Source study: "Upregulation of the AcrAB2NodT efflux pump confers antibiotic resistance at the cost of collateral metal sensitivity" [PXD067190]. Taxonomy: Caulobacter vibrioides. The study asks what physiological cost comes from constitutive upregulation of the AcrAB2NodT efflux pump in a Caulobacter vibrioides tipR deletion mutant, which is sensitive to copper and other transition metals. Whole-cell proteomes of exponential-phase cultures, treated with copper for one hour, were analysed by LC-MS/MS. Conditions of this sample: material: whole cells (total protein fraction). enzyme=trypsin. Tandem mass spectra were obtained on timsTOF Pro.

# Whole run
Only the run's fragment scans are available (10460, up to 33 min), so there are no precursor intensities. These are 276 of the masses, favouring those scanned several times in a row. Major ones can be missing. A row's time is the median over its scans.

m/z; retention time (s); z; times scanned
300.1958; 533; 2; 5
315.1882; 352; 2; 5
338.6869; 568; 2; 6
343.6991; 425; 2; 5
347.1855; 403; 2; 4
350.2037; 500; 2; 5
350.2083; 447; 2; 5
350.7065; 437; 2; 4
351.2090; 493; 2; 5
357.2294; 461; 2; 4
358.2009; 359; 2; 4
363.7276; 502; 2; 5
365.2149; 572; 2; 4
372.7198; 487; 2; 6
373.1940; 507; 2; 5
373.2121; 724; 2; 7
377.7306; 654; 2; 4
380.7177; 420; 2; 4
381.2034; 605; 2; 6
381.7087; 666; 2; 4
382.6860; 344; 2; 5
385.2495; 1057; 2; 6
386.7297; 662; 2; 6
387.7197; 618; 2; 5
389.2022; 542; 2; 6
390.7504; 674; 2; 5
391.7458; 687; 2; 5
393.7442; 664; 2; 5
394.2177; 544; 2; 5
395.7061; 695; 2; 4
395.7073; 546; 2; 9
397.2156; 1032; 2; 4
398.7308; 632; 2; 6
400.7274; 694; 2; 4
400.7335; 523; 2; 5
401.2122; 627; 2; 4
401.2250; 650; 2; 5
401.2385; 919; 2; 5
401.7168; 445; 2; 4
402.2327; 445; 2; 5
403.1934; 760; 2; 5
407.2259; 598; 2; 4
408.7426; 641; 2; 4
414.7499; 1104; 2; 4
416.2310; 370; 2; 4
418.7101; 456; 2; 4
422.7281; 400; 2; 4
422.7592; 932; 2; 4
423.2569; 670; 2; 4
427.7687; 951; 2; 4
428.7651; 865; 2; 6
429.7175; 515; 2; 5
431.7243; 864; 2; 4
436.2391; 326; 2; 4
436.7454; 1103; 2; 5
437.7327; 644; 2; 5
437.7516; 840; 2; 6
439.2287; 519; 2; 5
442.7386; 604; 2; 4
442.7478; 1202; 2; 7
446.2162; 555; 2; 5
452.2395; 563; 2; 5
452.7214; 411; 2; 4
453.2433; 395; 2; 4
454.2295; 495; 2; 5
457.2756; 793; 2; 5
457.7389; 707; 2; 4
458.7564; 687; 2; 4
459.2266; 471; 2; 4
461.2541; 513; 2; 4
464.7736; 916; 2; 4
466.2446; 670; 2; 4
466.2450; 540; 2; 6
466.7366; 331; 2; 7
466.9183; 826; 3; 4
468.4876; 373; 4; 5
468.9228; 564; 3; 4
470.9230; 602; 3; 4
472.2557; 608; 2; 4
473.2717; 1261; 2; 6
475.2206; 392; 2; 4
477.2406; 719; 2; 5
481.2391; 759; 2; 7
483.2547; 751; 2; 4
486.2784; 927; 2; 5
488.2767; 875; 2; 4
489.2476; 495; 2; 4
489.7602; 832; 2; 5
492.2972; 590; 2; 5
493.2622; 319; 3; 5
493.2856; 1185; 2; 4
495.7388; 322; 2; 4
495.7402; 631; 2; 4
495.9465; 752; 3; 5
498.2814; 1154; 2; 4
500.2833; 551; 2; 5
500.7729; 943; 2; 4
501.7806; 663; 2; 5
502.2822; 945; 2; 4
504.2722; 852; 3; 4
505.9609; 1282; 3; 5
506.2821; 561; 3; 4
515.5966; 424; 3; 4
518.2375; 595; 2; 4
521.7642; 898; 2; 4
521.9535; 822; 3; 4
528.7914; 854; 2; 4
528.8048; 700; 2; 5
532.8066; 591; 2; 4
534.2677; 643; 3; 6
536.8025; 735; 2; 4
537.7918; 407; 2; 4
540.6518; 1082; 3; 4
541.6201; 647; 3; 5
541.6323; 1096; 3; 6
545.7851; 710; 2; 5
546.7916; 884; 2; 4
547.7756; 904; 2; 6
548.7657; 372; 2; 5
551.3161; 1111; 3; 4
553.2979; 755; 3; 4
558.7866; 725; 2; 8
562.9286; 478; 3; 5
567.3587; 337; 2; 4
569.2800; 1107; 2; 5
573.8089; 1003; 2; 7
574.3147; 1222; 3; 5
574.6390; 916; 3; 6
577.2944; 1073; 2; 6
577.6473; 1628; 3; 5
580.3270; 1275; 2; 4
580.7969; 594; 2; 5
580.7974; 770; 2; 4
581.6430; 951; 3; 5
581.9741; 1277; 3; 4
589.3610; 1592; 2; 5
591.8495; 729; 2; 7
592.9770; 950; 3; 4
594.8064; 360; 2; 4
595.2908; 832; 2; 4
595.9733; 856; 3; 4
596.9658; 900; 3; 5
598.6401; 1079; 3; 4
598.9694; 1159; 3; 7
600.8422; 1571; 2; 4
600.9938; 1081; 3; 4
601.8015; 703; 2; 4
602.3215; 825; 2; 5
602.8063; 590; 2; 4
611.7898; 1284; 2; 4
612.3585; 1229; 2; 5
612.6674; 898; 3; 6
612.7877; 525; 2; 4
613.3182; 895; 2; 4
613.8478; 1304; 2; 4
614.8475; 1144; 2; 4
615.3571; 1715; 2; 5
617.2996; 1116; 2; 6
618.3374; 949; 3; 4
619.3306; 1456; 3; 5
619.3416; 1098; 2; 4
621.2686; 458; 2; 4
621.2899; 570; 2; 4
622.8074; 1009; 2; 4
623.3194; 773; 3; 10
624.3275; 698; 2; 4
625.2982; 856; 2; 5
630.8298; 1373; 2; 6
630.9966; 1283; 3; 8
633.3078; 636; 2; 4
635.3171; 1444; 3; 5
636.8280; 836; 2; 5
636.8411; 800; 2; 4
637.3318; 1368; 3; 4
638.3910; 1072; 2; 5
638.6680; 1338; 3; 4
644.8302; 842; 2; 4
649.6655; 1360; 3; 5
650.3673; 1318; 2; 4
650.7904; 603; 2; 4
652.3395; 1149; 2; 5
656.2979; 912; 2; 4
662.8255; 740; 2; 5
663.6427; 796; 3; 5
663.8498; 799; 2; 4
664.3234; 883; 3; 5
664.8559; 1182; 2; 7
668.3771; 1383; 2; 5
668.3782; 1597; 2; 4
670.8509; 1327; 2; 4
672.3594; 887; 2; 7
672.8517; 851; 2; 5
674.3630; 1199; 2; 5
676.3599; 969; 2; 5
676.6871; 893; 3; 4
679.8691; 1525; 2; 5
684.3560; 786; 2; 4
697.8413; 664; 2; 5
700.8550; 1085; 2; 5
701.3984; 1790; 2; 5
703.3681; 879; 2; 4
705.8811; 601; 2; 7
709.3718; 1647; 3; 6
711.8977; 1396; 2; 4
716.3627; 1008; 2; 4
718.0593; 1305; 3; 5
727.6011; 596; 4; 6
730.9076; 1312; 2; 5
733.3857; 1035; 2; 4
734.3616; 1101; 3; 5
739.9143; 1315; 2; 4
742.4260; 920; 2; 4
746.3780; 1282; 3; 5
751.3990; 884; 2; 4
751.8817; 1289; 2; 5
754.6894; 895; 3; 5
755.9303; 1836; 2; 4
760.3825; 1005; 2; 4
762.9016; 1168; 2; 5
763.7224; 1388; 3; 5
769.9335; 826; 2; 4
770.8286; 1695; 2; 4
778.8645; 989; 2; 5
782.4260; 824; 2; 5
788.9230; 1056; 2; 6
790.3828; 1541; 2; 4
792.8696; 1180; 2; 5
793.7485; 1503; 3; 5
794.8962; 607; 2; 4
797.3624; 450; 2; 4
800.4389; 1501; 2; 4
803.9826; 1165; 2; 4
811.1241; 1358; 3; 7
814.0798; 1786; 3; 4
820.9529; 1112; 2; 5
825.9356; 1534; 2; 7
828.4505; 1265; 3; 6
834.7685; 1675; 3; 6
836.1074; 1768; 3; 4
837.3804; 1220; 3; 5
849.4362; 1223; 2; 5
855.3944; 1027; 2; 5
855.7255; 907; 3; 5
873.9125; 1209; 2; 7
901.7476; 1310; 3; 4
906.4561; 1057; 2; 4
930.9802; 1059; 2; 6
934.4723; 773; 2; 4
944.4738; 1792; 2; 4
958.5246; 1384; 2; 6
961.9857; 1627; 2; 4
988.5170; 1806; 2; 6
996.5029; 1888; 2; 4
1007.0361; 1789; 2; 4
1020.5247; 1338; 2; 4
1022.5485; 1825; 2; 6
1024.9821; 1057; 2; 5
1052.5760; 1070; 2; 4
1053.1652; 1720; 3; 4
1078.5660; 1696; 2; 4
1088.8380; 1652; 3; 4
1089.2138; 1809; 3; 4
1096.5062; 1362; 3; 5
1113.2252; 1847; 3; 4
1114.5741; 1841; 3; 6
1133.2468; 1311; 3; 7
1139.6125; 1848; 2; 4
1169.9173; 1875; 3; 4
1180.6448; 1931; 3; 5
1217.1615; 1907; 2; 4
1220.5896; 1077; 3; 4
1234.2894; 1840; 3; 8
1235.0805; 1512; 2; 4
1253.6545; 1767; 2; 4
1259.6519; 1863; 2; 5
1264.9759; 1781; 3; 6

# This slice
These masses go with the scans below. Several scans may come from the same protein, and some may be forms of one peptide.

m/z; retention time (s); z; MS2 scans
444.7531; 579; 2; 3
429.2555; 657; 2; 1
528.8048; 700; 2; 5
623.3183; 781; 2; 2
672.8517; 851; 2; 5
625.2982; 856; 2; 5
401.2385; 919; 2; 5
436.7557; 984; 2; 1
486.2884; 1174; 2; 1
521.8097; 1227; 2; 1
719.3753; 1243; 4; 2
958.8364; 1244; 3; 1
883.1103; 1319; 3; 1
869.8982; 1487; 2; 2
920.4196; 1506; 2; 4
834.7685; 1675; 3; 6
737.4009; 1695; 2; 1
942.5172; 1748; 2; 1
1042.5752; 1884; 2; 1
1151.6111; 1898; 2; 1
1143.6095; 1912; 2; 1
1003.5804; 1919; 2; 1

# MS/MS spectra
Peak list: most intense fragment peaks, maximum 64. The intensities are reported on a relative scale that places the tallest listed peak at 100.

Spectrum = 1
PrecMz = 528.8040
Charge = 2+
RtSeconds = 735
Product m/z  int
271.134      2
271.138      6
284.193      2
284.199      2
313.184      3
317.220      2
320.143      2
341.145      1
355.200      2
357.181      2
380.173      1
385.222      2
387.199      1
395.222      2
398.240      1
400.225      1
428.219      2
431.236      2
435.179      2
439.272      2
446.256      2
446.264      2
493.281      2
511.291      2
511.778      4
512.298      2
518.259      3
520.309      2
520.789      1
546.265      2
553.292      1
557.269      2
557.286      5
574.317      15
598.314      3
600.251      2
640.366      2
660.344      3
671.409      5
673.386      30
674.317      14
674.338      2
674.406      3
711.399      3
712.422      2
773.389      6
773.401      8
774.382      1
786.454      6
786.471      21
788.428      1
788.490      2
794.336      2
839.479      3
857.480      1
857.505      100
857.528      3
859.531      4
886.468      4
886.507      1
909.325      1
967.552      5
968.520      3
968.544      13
Candidate peptides:
* AQAIVQEGLK 99%
Peak labels: 271.138 [b3]; 313.184 [QAI internal]; 317.220 [y3]; 385.222 [y7-NH3(2+)]; 446.264 [y4]; 493.281 [y9(2+)]; 557.286 [y5-NH3]; 574.317 [y5]; 673.386 [y6]; 786.471 [y7]; 857.505 [y8]; 967.552 [y9-H2O]; 968.544 [y9-NH3]

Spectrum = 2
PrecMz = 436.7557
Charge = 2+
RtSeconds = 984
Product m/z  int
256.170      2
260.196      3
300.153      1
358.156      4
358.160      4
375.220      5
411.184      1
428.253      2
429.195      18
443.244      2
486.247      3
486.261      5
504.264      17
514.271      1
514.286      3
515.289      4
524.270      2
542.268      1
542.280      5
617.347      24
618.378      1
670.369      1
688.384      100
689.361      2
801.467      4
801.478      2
Candidate peptides:
* AIAIEDIK 99%
Peak labels: 260.196 [y2]; 358.160 [IED internal]; 375.220 [y3]; 429.195 [AIED internal]; 504.264 [y4]; 617.347 [y5]; 670.369 [y6-H2O]; 688.384 [y6]; 801.467 [y7]

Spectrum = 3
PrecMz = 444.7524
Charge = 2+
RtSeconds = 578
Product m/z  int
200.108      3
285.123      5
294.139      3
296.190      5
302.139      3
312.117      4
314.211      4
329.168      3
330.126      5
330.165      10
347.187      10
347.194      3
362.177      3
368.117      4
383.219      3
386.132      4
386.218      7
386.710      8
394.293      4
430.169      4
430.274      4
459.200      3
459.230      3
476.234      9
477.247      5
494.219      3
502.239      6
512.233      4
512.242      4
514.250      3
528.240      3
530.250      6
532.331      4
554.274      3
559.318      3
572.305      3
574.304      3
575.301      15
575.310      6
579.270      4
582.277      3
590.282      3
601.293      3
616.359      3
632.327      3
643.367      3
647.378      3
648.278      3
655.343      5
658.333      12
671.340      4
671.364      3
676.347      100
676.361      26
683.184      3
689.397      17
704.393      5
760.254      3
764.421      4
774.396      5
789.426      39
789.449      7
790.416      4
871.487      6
Candidate peptides:
* VITVEEAK 99%
Peak labels: 312.117 [EEA-H2O internal]; 314.211 [b3]; 330.126 [EEA internal]; 330.165 [y3-NH3]; 347.194 [y3]; 386.218 [y7-H2O(2+)]; 386.710 [y7-NH3(2+)]; 459.200 [y4-NH3]; 476.234 [y4]; 575.301 [y5]; 643.367 [a6]; 658.333 [y6-H2O]; 671.364 [b6]; 676.347 [y6]; 789.426 [y7]

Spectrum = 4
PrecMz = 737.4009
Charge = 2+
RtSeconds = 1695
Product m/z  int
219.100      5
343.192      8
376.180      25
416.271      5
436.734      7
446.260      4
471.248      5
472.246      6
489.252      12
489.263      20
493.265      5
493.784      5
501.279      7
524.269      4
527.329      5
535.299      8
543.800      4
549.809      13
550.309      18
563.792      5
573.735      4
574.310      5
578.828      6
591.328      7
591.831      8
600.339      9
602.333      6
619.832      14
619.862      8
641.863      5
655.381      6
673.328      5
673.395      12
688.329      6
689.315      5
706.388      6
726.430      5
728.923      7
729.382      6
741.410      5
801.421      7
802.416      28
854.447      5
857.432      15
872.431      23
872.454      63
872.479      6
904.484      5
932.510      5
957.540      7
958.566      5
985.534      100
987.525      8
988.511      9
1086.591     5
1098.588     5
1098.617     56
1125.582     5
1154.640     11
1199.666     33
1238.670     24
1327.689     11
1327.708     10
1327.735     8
Candidate peptides:
* KAMLEDIAILTGAQ 99%
Peak labels: 376.180 [y4]; 436.734 [b8(2+)]; 471.248 [y5-H2O]; 472.246 [y5-NH3]; 489.263 [y5]; 493.265 [b9(2+)]; 549.809 [b10(2+)]; 550.309 [b10(2+) M+1]; 591.328 [b11-H2O(2+)]; 591.831 [b11-NH3(2+)]; 600.339 [b11(2+)]; 619.832 [b12-H2O(2+)]; 655.381 [y7-H2O]; 673.395 [y7]; 688.329 [b6]; 801.421 [b7]; 854.447 [b8-H2O]; 872.454 [b8]; 957.540 [a9]; 985.534 [b9]; 1098.617 [b10]; 1199.666 [b11]; 1238.670 [b12-H2O]; 1327.689 [y13-H2O]; 1327.735 [b13]

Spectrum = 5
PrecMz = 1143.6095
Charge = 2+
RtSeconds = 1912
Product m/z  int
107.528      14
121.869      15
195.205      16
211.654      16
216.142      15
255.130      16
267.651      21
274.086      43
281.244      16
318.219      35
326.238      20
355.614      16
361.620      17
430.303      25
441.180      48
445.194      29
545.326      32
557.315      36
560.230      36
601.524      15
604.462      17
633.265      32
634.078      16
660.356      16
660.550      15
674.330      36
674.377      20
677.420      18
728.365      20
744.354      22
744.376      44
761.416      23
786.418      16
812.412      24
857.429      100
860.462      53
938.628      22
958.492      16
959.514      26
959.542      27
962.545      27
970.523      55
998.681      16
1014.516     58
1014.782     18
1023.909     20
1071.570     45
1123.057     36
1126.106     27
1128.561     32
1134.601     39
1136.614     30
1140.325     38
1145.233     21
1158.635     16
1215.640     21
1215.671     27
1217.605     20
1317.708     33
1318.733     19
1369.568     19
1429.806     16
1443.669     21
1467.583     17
Candidate peptides:
* AMLEDIAILTGAQVVSEDIGIK 50%
* AMLEDIAILTGAQVVSEDLGIK 50%
Peak labels (top candidate): 430.303 [y4]; 445.194 [SEDI internal]; 545.326 [y5]; 560.230 [b5]; 674.377 [y6]; 744.354 [b7]; 744.376 [y7-NH3]; 761.416 [y7]; 857.429 [b8]; 860.462 [y8]; 959.542 [y9]; 970.523 [b9]; 1071.570 [b10]; 1134.601 [p-H2O(2+)]; 1158.635 [y11]; 1215.671 [y12]; 1429.806 [y14]

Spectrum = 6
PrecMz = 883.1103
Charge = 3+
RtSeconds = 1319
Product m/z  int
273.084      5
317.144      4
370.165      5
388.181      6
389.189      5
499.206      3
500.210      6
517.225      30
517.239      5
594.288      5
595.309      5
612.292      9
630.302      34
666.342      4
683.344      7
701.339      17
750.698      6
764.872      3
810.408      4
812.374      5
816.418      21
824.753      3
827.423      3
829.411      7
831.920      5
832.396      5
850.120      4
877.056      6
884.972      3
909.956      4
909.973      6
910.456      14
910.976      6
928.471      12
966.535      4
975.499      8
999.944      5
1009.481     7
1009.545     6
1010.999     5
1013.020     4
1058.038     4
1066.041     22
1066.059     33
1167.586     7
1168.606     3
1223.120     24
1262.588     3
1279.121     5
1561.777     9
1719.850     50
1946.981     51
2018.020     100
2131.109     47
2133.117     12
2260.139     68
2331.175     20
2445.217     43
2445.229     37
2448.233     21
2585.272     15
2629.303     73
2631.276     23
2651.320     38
Candidate peptides:
* TTNAEIAQVGTISANGDKEVGEMIAK 90%
Peak labels: 317.144 [b3]; 388.181 [b4]; 499.206 [b5-H2O]; 517.225 [b5]; 612.292 [b6-H2O]; 630.302 [b6]; 683.344 [b7-H2O]; 701.339 [b7]; 812.374 [b8-NH3]; 829.411 [b8]; 831.920 [y16(2+)]; 909.973 [y18(2+)]; 910.456 [b9-H2O]; 928.471 [b9]; 1066.059 [y21(2+)]; 1223.120 [y24(2+)]; 1561.777 [y15]; 1719.850 [y17]; 1946.981 [y19]; 2018.020 [y20]; 2131.109 [y21]; 2260.139 [y22]; 2331.175 [y23]; 2445.229 [y24]

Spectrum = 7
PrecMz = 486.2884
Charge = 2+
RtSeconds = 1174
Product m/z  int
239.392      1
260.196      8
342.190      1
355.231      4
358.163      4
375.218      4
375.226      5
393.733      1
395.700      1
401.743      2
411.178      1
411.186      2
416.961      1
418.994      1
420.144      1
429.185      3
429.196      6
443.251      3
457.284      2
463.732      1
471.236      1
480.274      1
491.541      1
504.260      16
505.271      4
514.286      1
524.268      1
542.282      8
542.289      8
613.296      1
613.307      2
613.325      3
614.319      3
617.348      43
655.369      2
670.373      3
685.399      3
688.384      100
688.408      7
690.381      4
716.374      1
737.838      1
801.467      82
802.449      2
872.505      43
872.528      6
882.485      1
Against scan 2, the neutral mass is about 99.07 Da heavier. Recurring here: that scan's y2, y3, y4, y5, y6 and y7.
Candidate peptides:
* VAIAIEDIK 99%
Peak labels: 260.196 [y2]; 355.231 [b4]; 375.226 [y3]; 429.196 [AIED internal]; 504.260 [y4]; 617.348 [y5]; 670.373 [y6-H2O]; 688.384 [y6]; 801.467 [y7]; 872.505 [y8]

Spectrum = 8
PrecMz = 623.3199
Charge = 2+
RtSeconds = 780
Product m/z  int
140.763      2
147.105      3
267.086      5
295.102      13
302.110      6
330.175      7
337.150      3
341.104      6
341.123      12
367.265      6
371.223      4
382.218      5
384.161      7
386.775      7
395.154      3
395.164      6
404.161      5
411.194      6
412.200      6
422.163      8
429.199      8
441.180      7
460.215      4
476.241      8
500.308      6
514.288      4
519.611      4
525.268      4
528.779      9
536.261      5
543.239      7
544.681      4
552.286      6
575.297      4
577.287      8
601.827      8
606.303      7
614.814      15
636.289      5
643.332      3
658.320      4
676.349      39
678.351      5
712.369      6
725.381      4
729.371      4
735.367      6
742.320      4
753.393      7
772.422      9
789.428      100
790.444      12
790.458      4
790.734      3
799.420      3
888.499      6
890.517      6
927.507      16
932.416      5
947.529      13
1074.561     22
Compared with scan 3, the neutral mass is about 357.13 Da heavier. Shared peaks include scan 3's y4, y5, y6 and y7.
Candidate peptides:
* GNEGVITVEEAK 99%
Peak labels: 341.104 [b4-NH3]; 476.241 [y4]; 528.779 [y10-H2O(2+)]; 575.297 [y5]; 614.814 [p-NH3(2+)]; 676.349 [y6]; 789.428 [y7]; 888.499 [y8]; 927.507 [y9-H2O]; 1074.561 [y10]

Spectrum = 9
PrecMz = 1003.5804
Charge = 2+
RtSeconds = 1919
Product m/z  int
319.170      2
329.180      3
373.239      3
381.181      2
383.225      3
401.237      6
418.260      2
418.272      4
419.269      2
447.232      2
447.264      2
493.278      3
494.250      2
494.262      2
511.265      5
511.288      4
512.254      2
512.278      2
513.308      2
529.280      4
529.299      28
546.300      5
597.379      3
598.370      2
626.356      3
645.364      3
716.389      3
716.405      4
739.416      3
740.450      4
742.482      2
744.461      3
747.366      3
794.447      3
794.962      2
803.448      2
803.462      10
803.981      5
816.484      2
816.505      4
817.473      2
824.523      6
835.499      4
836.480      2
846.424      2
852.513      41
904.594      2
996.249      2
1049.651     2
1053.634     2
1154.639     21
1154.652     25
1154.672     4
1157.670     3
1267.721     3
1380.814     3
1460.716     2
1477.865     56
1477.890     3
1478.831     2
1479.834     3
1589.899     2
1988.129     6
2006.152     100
Candidate peptides:
* LSSLQPLLPVLEAVVQSGR 99%
Peak labels: 319.170 [y3]; 329.180 [SLQ internal]; 383.225 [b4-H2O]; 401.237 [b4]; 447.232 [y4]; 511.288 [b5-H2O]; 512.278 [b5-NH3]; 529.280 [y5-NH3]; 529.299 [b5]; 546.300 [y5]; 626.356 [b6]; 645.364 [y6]; 716.405 [y7]; 794.447 [y15-H2O(2+)]; 794.962 [y15-NH3(2+)]; 803.462 [y15(2+)]; 824.523 [a8]; 835.499 [b8-NH3]; 852.513 [b8]; 1154.652 [y11]; 1267.721 [y12]; 1380.814 [y13]; 1477.865 [y14]; 2006.152 [p]

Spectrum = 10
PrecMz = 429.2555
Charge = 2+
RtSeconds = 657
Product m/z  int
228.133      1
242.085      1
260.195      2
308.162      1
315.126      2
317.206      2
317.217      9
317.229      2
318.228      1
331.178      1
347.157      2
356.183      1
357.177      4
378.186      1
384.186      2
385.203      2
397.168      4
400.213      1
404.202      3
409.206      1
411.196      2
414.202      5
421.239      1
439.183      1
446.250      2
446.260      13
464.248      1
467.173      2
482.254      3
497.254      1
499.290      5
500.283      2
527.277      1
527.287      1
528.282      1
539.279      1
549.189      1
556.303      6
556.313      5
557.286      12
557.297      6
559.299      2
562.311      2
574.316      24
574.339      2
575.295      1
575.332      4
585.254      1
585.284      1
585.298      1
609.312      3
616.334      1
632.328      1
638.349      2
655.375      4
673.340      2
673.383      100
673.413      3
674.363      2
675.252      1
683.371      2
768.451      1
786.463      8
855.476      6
Relative to scan 1, this peptide measures about 199.10 Da lighter. Recurring here: scan 1's y3, y4, y5, y6 and y7.
Candidate peptides:
* AIVQEGLK 99%
Peak labels: 228.133 [VQ internal]; 260.195 [y2]; 315.126 [QEG internal]; 317.217 [y3]; 357.177 [VQE internal]; 446.260 [y4]; 556.303 [y5-H2O]; 557.286 [y5-NH3]; 574.316 [y5]; 655.375 [y6-H2O]; 673.383 [y6]; 768.451 [y7-H2O]; 786.463 [y7]

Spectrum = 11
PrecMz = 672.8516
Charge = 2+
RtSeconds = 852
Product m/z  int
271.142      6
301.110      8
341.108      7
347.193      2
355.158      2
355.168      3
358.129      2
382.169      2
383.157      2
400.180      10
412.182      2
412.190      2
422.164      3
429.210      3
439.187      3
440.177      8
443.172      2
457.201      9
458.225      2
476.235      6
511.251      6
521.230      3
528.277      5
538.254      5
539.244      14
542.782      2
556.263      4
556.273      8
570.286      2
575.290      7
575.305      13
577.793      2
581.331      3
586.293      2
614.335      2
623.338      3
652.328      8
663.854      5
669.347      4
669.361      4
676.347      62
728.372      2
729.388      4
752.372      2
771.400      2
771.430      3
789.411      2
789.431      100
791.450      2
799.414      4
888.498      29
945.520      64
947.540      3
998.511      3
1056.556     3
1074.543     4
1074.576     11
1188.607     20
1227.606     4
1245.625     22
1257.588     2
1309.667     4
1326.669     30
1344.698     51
Relative to scan 8, the neutral mass is about 99.06 Da heavier. Recurring here: that scan's y4, y5, y6, y7, y8 and y10.
Candidate peptides:
* VGNEGVITVEEAK 99%
Peak labels: 271.142 [b3]; 347.193 [y3]; 382.169 [b4-H2O]; 383.157 [b4-NH3]; 400.180 [b4]; 429.210 [a5]; 439.187 [b5-H2O]; 440.177 [b5-NH3]; 457.201 [b5]; 458.225 [y4-H2O]; 476.235 [y4]; 528.277 [a6]; 538.254 [b6-H2O]; 539.244 [b6-NH3]; 556.273 [b6]; 575.305 [y5]; 586.293 [y11-NH3(2+)]; 652.328 [b7-NH3]; 663.854 [p-H2O(2+)]; 669.361 [b7]; 676.347 [y6]; 771.430 [y7-H2O]; 789.431 [y7]; 888.498 [y8]; 945.520 [y9]; 998.511 [b10]; 1056.556 [y10-H2O]; 1074.576 [y10]; 1188.607 [y11]; 1227.606 [y12-H2O]; 1245.625 [y12]; 1344.698 [p]

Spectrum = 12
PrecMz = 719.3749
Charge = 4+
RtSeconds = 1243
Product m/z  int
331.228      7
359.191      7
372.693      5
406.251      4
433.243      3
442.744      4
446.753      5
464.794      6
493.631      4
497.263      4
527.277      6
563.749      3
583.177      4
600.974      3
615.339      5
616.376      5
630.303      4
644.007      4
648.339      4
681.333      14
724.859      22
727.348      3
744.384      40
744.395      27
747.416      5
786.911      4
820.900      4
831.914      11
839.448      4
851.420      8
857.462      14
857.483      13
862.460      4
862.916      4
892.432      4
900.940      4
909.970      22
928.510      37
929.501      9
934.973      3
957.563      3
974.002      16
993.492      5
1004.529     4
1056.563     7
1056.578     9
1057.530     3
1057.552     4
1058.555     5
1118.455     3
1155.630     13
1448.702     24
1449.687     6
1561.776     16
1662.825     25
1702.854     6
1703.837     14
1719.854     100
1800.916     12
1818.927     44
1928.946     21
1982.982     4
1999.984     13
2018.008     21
Compared with scan 6, this peptide measures about 227.16 Da heavier. Recurring here: that scan's y15, y16(2+), y17, y18(2+) and y20. Shifted by that mass: that scan's b4 to 615.339 (b6 here), b5 to 744.384 (b7 here), b6 to 857.483 (b8 here), b7 to 928.510 (b9 here), b8 to 1056.563 (b10 here).
Candidate peptides:
* KVTTNAEIAQVGTISANGDKEVGEMIAK 99%
Peak labels: 331.228 [y3]; 359.191 [GTIS internal]; 372.693 [b7(2+)]; 527.277 [b5-NH3]; 615.339 [b6]; 648.339 [y6]; 681.333 [y13(2+)]; 724.859 [y14(2+)]; 727.348 [b7-NH3]; 744.384 [b7]; 747.416 [y7]; 831.914 [y16(2+)]; 839.448 [b8-H2O]; 851.420 [y17-H2O(2+)]; 857.483 [b8]; 900.940 [y18-H2O(2+)]; 909.970 [y18(2+)]; 928.510 [b9]; 974.002 [y19(2+)]; 1004.529 [y9]; 1056.563 [b10]; 1057.552 [y21-NH3(2+)]; 1155.630 [b11]; 1448.702 [y14]; 1561.776 [y15]; 1662.825 [y16]; 1702.854 [y17-NH3]; 1719.854 [y17]; 1800.916 [y18-H2O]; 1818.927 [y18]; 1928.946 [y19-H2O]; 1999.984 [y20-H2O]; 2018.008 [y20]

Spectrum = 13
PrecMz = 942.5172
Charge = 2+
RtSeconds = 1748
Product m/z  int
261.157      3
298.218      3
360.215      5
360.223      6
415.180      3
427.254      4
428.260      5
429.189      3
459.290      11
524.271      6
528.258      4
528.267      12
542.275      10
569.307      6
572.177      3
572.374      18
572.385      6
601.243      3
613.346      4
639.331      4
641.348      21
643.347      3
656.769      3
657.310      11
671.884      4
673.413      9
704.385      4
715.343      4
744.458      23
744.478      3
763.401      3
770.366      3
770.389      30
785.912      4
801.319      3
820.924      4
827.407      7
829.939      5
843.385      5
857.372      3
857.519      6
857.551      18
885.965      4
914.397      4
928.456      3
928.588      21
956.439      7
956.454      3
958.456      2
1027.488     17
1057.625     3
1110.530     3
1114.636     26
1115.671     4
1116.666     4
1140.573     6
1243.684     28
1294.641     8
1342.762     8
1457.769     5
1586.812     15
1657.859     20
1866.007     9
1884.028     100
Candidate peptides:
* IIAEDVEGEALATLVVNK 99%
Peak labels: 261.157 [y2]; 298.218 [b3]; 360.223 [y3]; 415.180 [AEDV internal]; 427.254 [b4]; 459.290 [y4]; 524.271 [b5-H2O]; 542.275 [b5]; 572.374 [y5]; 613.346 [y12-H2O(2+)]; 641.348 [b6]; 671.884 [y13(2+)]; 673.413 [y6]; 744.458 [y7]; 770.389 [b7]; 820.924 [y16-NH3(2+)]; 827.407 [b8]; 857.551 [y8]; 885.965 [y17(2+)]; 928.456 [a9]; 928.588 [y9]; 956.454 [b9]; 1027.488 [b10]; 1057.625 [y10]; 1114.636 [y11]; 1140.573 [b11]; 1243.684 [y12]; 1294.641 [b13-H2O]; 1342.762 [y13]; 1457.769 [y14]; 1586.812 [y15]; 1657.859 [y16]; 1884.028 [p]

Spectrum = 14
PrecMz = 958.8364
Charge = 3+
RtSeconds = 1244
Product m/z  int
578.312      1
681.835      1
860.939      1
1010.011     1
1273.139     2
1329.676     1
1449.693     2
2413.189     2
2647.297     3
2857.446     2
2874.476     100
Candidate peptides:
* KVTTNAEIAQVGTISANGDKEVGEMIAK 60%
Peak labels: 578.312 [b11(2+)]; 2413.189 [b24]; 2647.297 [y26]; 2874.476 [p]

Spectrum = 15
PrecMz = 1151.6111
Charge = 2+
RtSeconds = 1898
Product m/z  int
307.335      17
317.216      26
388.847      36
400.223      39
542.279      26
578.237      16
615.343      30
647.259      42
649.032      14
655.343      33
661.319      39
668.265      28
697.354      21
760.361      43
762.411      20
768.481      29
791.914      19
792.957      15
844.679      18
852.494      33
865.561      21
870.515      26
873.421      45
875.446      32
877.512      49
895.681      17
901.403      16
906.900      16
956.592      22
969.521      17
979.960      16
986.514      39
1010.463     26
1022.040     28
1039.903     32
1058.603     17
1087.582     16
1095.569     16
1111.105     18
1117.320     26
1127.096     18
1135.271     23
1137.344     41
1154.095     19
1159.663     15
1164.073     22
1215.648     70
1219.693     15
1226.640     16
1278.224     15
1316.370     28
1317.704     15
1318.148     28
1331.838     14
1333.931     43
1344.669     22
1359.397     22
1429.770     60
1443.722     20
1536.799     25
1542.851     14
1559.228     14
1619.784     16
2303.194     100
Candidate peptides:
* AM(ox)LEDIAILTGAQVVSEDIGIK 45%
* AM(ox)LEDIAILTGAQVVSEDLGIK 45%
Peak labels (top candidate): 317.216 [y3]; 760.361 [b7]; 873.421 [b8]; 986.514 [b9]; 1087.582 [b10]; 1215.648 [b12]; 1429.770 [y14]; 1542.851 [y15]

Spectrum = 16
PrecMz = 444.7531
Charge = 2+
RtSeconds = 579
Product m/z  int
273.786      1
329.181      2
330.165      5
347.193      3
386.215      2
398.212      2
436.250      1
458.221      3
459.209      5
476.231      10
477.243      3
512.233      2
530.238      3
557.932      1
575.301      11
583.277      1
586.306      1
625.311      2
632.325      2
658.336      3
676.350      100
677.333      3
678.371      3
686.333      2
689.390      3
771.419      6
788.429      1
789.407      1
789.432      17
The same precursor as scan 3 and at about the same time. The peaks in common include that scan's y3, y4, y5, y6 and y7.
Candidate peptides:
* VITVEEAK 99%
Peak labels: 329.181 [y3-H2O]; 330.165 [y3-NH3]; 347.193 [y3]; 386.215 [y7-H2O(2+)]; 458.221 [y4-H2O]; 459.209 [y4-NH3]; 476.231 [y4]; 575.301 [y5]; 658.336 [y6-H2O]; 676.350 [y6]; 771.419 [y7-H2O]; 789.432 [y7]

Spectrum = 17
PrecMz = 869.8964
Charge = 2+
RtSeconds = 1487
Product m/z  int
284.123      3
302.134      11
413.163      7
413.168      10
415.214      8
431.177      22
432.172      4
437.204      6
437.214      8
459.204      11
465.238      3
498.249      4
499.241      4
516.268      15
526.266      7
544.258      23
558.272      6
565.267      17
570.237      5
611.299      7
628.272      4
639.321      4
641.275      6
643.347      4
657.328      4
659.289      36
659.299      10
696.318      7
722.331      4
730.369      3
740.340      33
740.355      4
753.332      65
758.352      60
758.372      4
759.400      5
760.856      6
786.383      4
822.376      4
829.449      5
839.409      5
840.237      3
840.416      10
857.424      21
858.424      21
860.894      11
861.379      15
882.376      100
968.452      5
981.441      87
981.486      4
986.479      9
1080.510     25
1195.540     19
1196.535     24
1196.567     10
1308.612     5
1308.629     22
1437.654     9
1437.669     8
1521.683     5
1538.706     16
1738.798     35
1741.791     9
Candidate peptides:
* AETELDVVEGMQFDR 99%
Peak labels: 284.123 [b3-H2O]; 302.134 [b3]; 413.168 [b4-H2O]; 431.177 [b4]; 437.214 [y3]; 516.268 [a5]; 544.258 [b5]; 565.267 [y4]; 641.275 [b6-H2O]; 659.289 [b6]; 696.318 [y5]; 740.340 [b7-H2O]; 753.332 [y6]; 758.352 [b7]; 760.856 [y13-H2O(2+)]; 839.409 [b8-H2O]; 857.424 [b8]; 858.424 [b8 M+1]; 860.894 [p-H2O(2+)]; 861.379 [p-NH3(2+)]; 882.376 [y7]; 968.452 [b9-H2O]; 981.441 [y8]; 986.479 [b9]; 1080.510 [y9]; 1195.540 [y10]; 1196.535 [y10 M+1]; 1308.629 [y11]; 1437.669 [y12]; 1521.683 [y13-NH3]; 1538.706 [y13]; 1738.798 [p]

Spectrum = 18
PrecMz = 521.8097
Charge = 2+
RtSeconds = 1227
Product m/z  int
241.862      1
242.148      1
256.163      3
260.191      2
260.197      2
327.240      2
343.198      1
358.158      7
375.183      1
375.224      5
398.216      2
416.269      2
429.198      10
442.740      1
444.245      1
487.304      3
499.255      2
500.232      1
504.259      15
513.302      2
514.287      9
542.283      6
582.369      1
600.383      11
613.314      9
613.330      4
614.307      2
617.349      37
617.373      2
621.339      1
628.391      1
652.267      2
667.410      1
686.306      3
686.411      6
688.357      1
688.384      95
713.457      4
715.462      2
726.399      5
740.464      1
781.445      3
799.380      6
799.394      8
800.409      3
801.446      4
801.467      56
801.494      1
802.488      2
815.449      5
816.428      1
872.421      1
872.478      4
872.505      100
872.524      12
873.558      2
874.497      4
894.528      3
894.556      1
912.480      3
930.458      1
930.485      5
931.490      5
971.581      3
Relative to scan 7, the neutral mass is about 71.04 Da heavier. Recurring here: scan 7's y2, y3, y4, y5, y6, y7 and y8.
Candidate peptides:
* AVAIAIEDIK 99%
Peak labels: 242.148 [b3]; 256.163 [AIA internal]; 260.197 [y2]; 358.158 [IED internal]; 375.224 [y3]; 429.198 [AIED internal]; 504.259 [y4]; 513.302 [p-NH3(2+)]; 617.349 [y5]; 688.384 [y6]; 801.467 [y7]; 872.505 [y8]; 971.581 [y9]

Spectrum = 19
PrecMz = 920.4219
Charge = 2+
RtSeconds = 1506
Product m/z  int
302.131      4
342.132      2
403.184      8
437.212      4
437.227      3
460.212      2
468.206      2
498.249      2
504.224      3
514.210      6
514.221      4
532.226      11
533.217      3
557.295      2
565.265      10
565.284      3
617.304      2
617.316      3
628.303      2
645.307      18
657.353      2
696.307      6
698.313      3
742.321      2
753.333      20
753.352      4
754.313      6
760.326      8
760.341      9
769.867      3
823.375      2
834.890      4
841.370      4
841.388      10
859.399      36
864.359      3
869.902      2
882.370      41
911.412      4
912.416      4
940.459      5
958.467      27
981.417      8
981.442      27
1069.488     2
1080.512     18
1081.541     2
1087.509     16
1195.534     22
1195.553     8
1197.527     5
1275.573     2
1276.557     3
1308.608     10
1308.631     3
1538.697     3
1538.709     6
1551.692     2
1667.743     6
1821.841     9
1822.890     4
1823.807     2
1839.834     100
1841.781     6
Relative to scan 17, this peptide measures about 101.05 Da heavier. Recurring here: scan 17's y5, y6, y7, y8, y9, y10, y11 and y13. Moved by the same mass: that scan's b3 to 403.184 (b4 here), b4 to 532.226 (b5 here), b5 to 645.307 (b6 here), b6 to 760.341 (b7 here), b7 to 859.399 (b8 here).
Candidate peptides:
* TAETELDVVEGMQFDR 99%
Peak labels: 302.131 [b3]; 403.184 [b4]; 437.212 [y3]; 514.210 [b5-H2O]; 532.226 [b5]; 565.265 [y4]; 617.316 [a6]; 645.307 [b6]; 696.307 [y5]; 742.321 [b7-H2O]; 753.333 [y6]; 760.341 [b7]; 769.867 [y13(2+)]; 841.388 [b8-H2O]; 859.399 [b8]; 864.359 [y7-H2O]; 869.902 [y15(2+)]; 882.370 [y7]; 911.412 [p-H2O(2+)]; 940.459 [b9-H2O]; 958.467 [b9]; 981.442 [y8]; 1069.488 [b10-H2O]; 1080.512 [y9]; 1087.509 [b10]; 1195.534 [y10]; 1275.573 [b12]; 1308.631 [y11]; 1538.709 [y13]; 1667.743 [y14]; 1839.834 [p]

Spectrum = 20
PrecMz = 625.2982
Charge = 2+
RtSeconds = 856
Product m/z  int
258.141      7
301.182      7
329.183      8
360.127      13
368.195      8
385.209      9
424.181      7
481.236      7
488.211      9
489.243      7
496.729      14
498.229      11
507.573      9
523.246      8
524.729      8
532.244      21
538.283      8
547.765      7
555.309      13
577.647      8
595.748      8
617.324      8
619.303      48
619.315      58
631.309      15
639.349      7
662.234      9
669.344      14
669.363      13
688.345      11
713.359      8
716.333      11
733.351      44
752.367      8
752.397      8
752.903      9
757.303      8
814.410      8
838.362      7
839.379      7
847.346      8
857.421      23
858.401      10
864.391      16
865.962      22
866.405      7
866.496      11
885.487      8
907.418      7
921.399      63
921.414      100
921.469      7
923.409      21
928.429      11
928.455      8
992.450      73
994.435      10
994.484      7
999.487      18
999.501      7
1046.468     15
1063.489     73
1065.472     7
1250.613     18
Candidate peptides:
* SVAAGMNPM(ox)DLK 98%
Peak labels: 258.141 [b3]; 329.183 [b4]; 368.195 [b5-H2O]; 424.181 [y7-NH3(2+)]; 488.211 [y9-NH3(2+)]; 496.729 [y9(2+)]; 523.246 [y10-H2O(2+)]; 532.244 [y10(2+)]; 555.309 [y5-CH4SO]; 619.315 [y5]; 716.333 [y6-NH3]; 733.351 [y6]; 864.391 [y7]; 921.414 [y8]; 928.455 [y9-CH4SO]; 992.450 [y9]; 999.487 [y10-CH4SO]; 1046.468 [y10-NH3]; 1063.489 [y10]

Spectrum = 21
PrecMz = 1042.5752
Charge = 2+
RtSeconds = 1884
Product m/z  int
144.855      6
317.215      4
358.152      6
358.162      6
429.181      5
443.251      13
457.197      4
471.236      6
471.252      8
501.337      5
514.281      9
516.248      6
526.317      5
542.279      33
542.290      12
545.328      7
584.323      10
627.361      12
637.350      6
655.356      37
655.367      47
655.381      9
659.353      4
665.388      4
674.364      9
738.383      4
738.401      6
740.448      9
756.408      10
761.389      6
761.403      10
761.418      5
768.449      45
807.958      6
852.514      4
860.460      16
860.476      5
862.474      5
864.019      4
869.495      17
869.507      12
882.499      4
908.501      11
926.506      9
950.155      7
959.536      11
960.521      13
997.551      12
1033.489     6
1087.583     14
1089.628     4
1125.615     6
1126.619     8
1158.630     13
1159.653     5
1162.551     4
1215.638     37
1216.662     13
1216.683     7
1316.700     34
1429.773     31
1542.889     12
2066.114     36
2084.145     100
Candidate peptides:
* LEDIAILTGAQVVSEDIGIK 50%
* LEDIAILTGAQVVSEDLGIK 50%
Peak labels (top candidate): 317.215 [y3]; 358.162 [b3]; 443.251 [a4]; 471.252 [b4]; 514.281 [a5]; 542.279 [b5]; 545.328 [y5]; 637.350 [b6-H2O]; 655.367 [b6]; 674.364 [y6]; 740.448 [a7]; 761.403 [y7]; 768.449 [b7]; 860.476 [y8]; 869.495 [b8]; 908.501 [b9-H2O]; 926.506 [b9]; 959.536 [y9]; 997.551 [b10]; 1087.583 [y10]; 1125.615 [b11]; 1126.619 [b11 M+1]; 1158.630 [y11]; 1215.638 [y12]; 1316.700 [y13]; 1429.773 [y14]; 1542.889 [y15]; 2084.145 [p]

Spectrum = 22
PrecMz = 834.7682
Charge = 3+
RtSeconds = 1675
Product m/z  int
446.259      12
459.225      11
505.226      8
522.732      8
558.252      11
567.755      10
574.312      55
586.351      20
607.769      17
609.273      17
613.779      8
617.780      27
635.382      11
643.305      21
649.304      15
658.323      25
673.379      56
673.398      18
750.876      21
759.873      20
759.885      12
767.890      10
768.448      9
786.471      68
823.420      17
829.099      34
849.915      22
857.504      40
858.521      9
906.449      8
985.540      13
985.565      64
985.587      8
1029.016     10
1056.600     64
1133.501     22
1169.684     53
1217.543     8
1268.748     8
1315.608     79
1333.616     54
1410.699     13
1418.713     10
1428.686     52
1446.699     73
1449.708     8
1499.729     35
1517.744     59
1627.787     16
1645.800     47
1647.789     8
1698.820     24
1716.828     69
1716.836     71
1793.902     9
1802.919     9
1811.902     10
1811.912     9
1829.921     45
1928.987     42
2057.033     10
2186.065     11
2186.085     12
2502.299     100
Compared with scan 1, the neutral mass is about 1445.69 Da heavier. Recurring here: that scan's y4, y5, y6, y7 and y8. Shifted by that mass: that scan's b3 to 1716.836 (b18 here).
Candidate peptides:
* TNDKAGDGTTTATVLAQAIVQEGLK 99%
Peak labels: 446.259 [y4]; 459.225 [b4]; 522.732 [b11-H2O(2+)]; 558.252 [b12-H2O(2+)]; 574.312 [y5]; 609.273 [b13-NH3(2+)]; 617.780 [b13(2+)]; 673.379 [y6]; 768.448 [y7-H2O]; 786.471 [y7]; 829.099 [p-NH3(3+)]; 849.915 [b18-H2O(2+)]; 857.504 [y8]; 906.449 [b19-H2O(2+)]; 985.565 [y9]; 1029.016 [b21(2+)]; 1056.600 [y10]; 1133.501 [b12]; 1169.684 [y11]; 1268.748 [y12]; 1315.608 [b14-H2O]; 1333.616 [b14]; 1418.713 [a15]; 1428.686 [b15-H2O]; 1446.699 [b15]; 1499.729 [b16-H2O]; 1517.744 [b16]; 1627.787 [b17-H2O]; 1645.800 [b17]; 1698.820 [b18-H2O]; 1716.836 [b18]; 1811.912 [b19-H2O]; 1829.921 [b19]; 1928.987 [b20]; 2057.033 [b21]; 2186.085 [b22]; 2502.299 [p]

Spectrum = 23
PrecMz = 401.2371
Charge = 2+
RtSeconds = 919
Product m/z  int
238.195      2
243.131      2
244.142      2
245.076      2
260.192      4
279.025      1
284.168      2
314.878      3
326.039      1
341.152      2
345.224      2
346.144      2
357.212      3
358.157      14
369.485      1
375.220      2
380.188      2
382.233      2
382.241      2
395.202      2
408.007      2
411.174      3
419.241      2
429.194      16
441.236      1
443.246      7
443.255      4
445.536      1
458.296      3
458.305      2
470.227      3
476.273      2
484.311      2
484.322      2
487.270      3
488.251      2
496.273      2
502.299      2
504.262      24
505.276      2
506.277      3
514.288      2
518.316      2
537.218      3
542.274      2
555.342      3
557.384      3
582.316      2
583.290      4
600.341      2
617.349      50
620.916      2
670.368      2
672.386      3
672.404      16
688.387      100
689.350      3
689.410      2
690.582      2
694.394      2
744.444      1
Against scan 2, this peptide measures about 71.04 Da lighter. The peaks in common include scan 2's y2, y3, y4, y5 and y6.
Candidate peptides:
* IAIEDIK 98%
Peak labels: 243.131 [IE internal]; 245.076 [ED internal]; 260.192 [y2]; 357.212 [y3-H2O]; 358.157 [IED internal]; 375.220 [y3]; 429.194 [AIED internal]; 504.262 [y4]; 542.274 [b5]; 617.349 [y5]; 670.368 [y6-H2O]; 688.387 [y6]

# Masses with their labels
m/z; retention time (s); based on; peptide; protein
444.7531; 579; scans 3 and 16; VITVEEAK; groEL
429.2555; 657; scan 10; AIVQEGLK; groEL
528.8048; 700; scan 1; AQAIVQEGLK; groEL
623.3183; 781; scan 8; GNEGVITVEEAK; groEL
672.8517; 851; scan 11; VGNEGVITVEEAK; groEL
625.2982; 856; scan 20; SVAAGMNPM(ox)DLK; groEL
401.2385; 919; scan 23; IAIEDIK; groEL
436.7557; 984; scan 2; AIAIEDIK; groEL
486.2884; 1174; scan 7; VAIAIEDIK; groEL
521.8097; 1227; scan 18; AVAIAIEDIK; groEL
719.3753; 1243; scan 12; KVTTNAEIAQVGTISANGDKEVGEMIAK; groEL
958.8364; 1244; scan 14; KVTTNAEIAQVGTISANGDKEVGEMIAK (uncertain); groEL, if the peptide is right
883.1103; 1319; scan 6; TTNAEIAQVGTISANGDKEVGEMIAK; groEL
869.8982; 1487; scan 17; AETELDVVEGMQFDR; groEL
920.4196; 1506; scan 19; TAETELDVVEGMQFDR; groEL
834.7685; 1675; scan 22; TNDKAGDGTTTATVLAQAIVQEGLK; groEL
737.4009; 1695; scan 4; KAMLEDIAILTGAQ; groEL
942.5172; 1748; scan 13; IIAEDVEGEALATLVVNK; groEL
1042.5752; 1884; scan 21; LEDIAILTGAQVVSEDIGIK (I or L uncertain); groEL
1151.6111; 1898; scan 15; AM(ox)LEDIAILTGAQVVSEDIGIK (I or L uncertain); groEL
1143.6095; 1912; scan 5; AMLEDIAILTGAQVVSEDIGIK (I or L uncertain); groEL
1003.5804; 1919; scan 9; LSSLQPLLPVLEAVVQSGR; groEL

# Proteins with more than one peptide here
- Scans 1, 2, 3, 4, 5, 6, 7, 8, 9, 10, 11, 12, 13, 15, 16, 17, 18, 19, 20, 21, 22 and 23: 20 peptides of Chaperonin GroEL (groEL, P0CAT9). These scans cover residues 81-117, 123-132, 137-164, 169-197, 227-245, 249-266 and 286-308 of its 547 residues. Scan 14 may belong here too.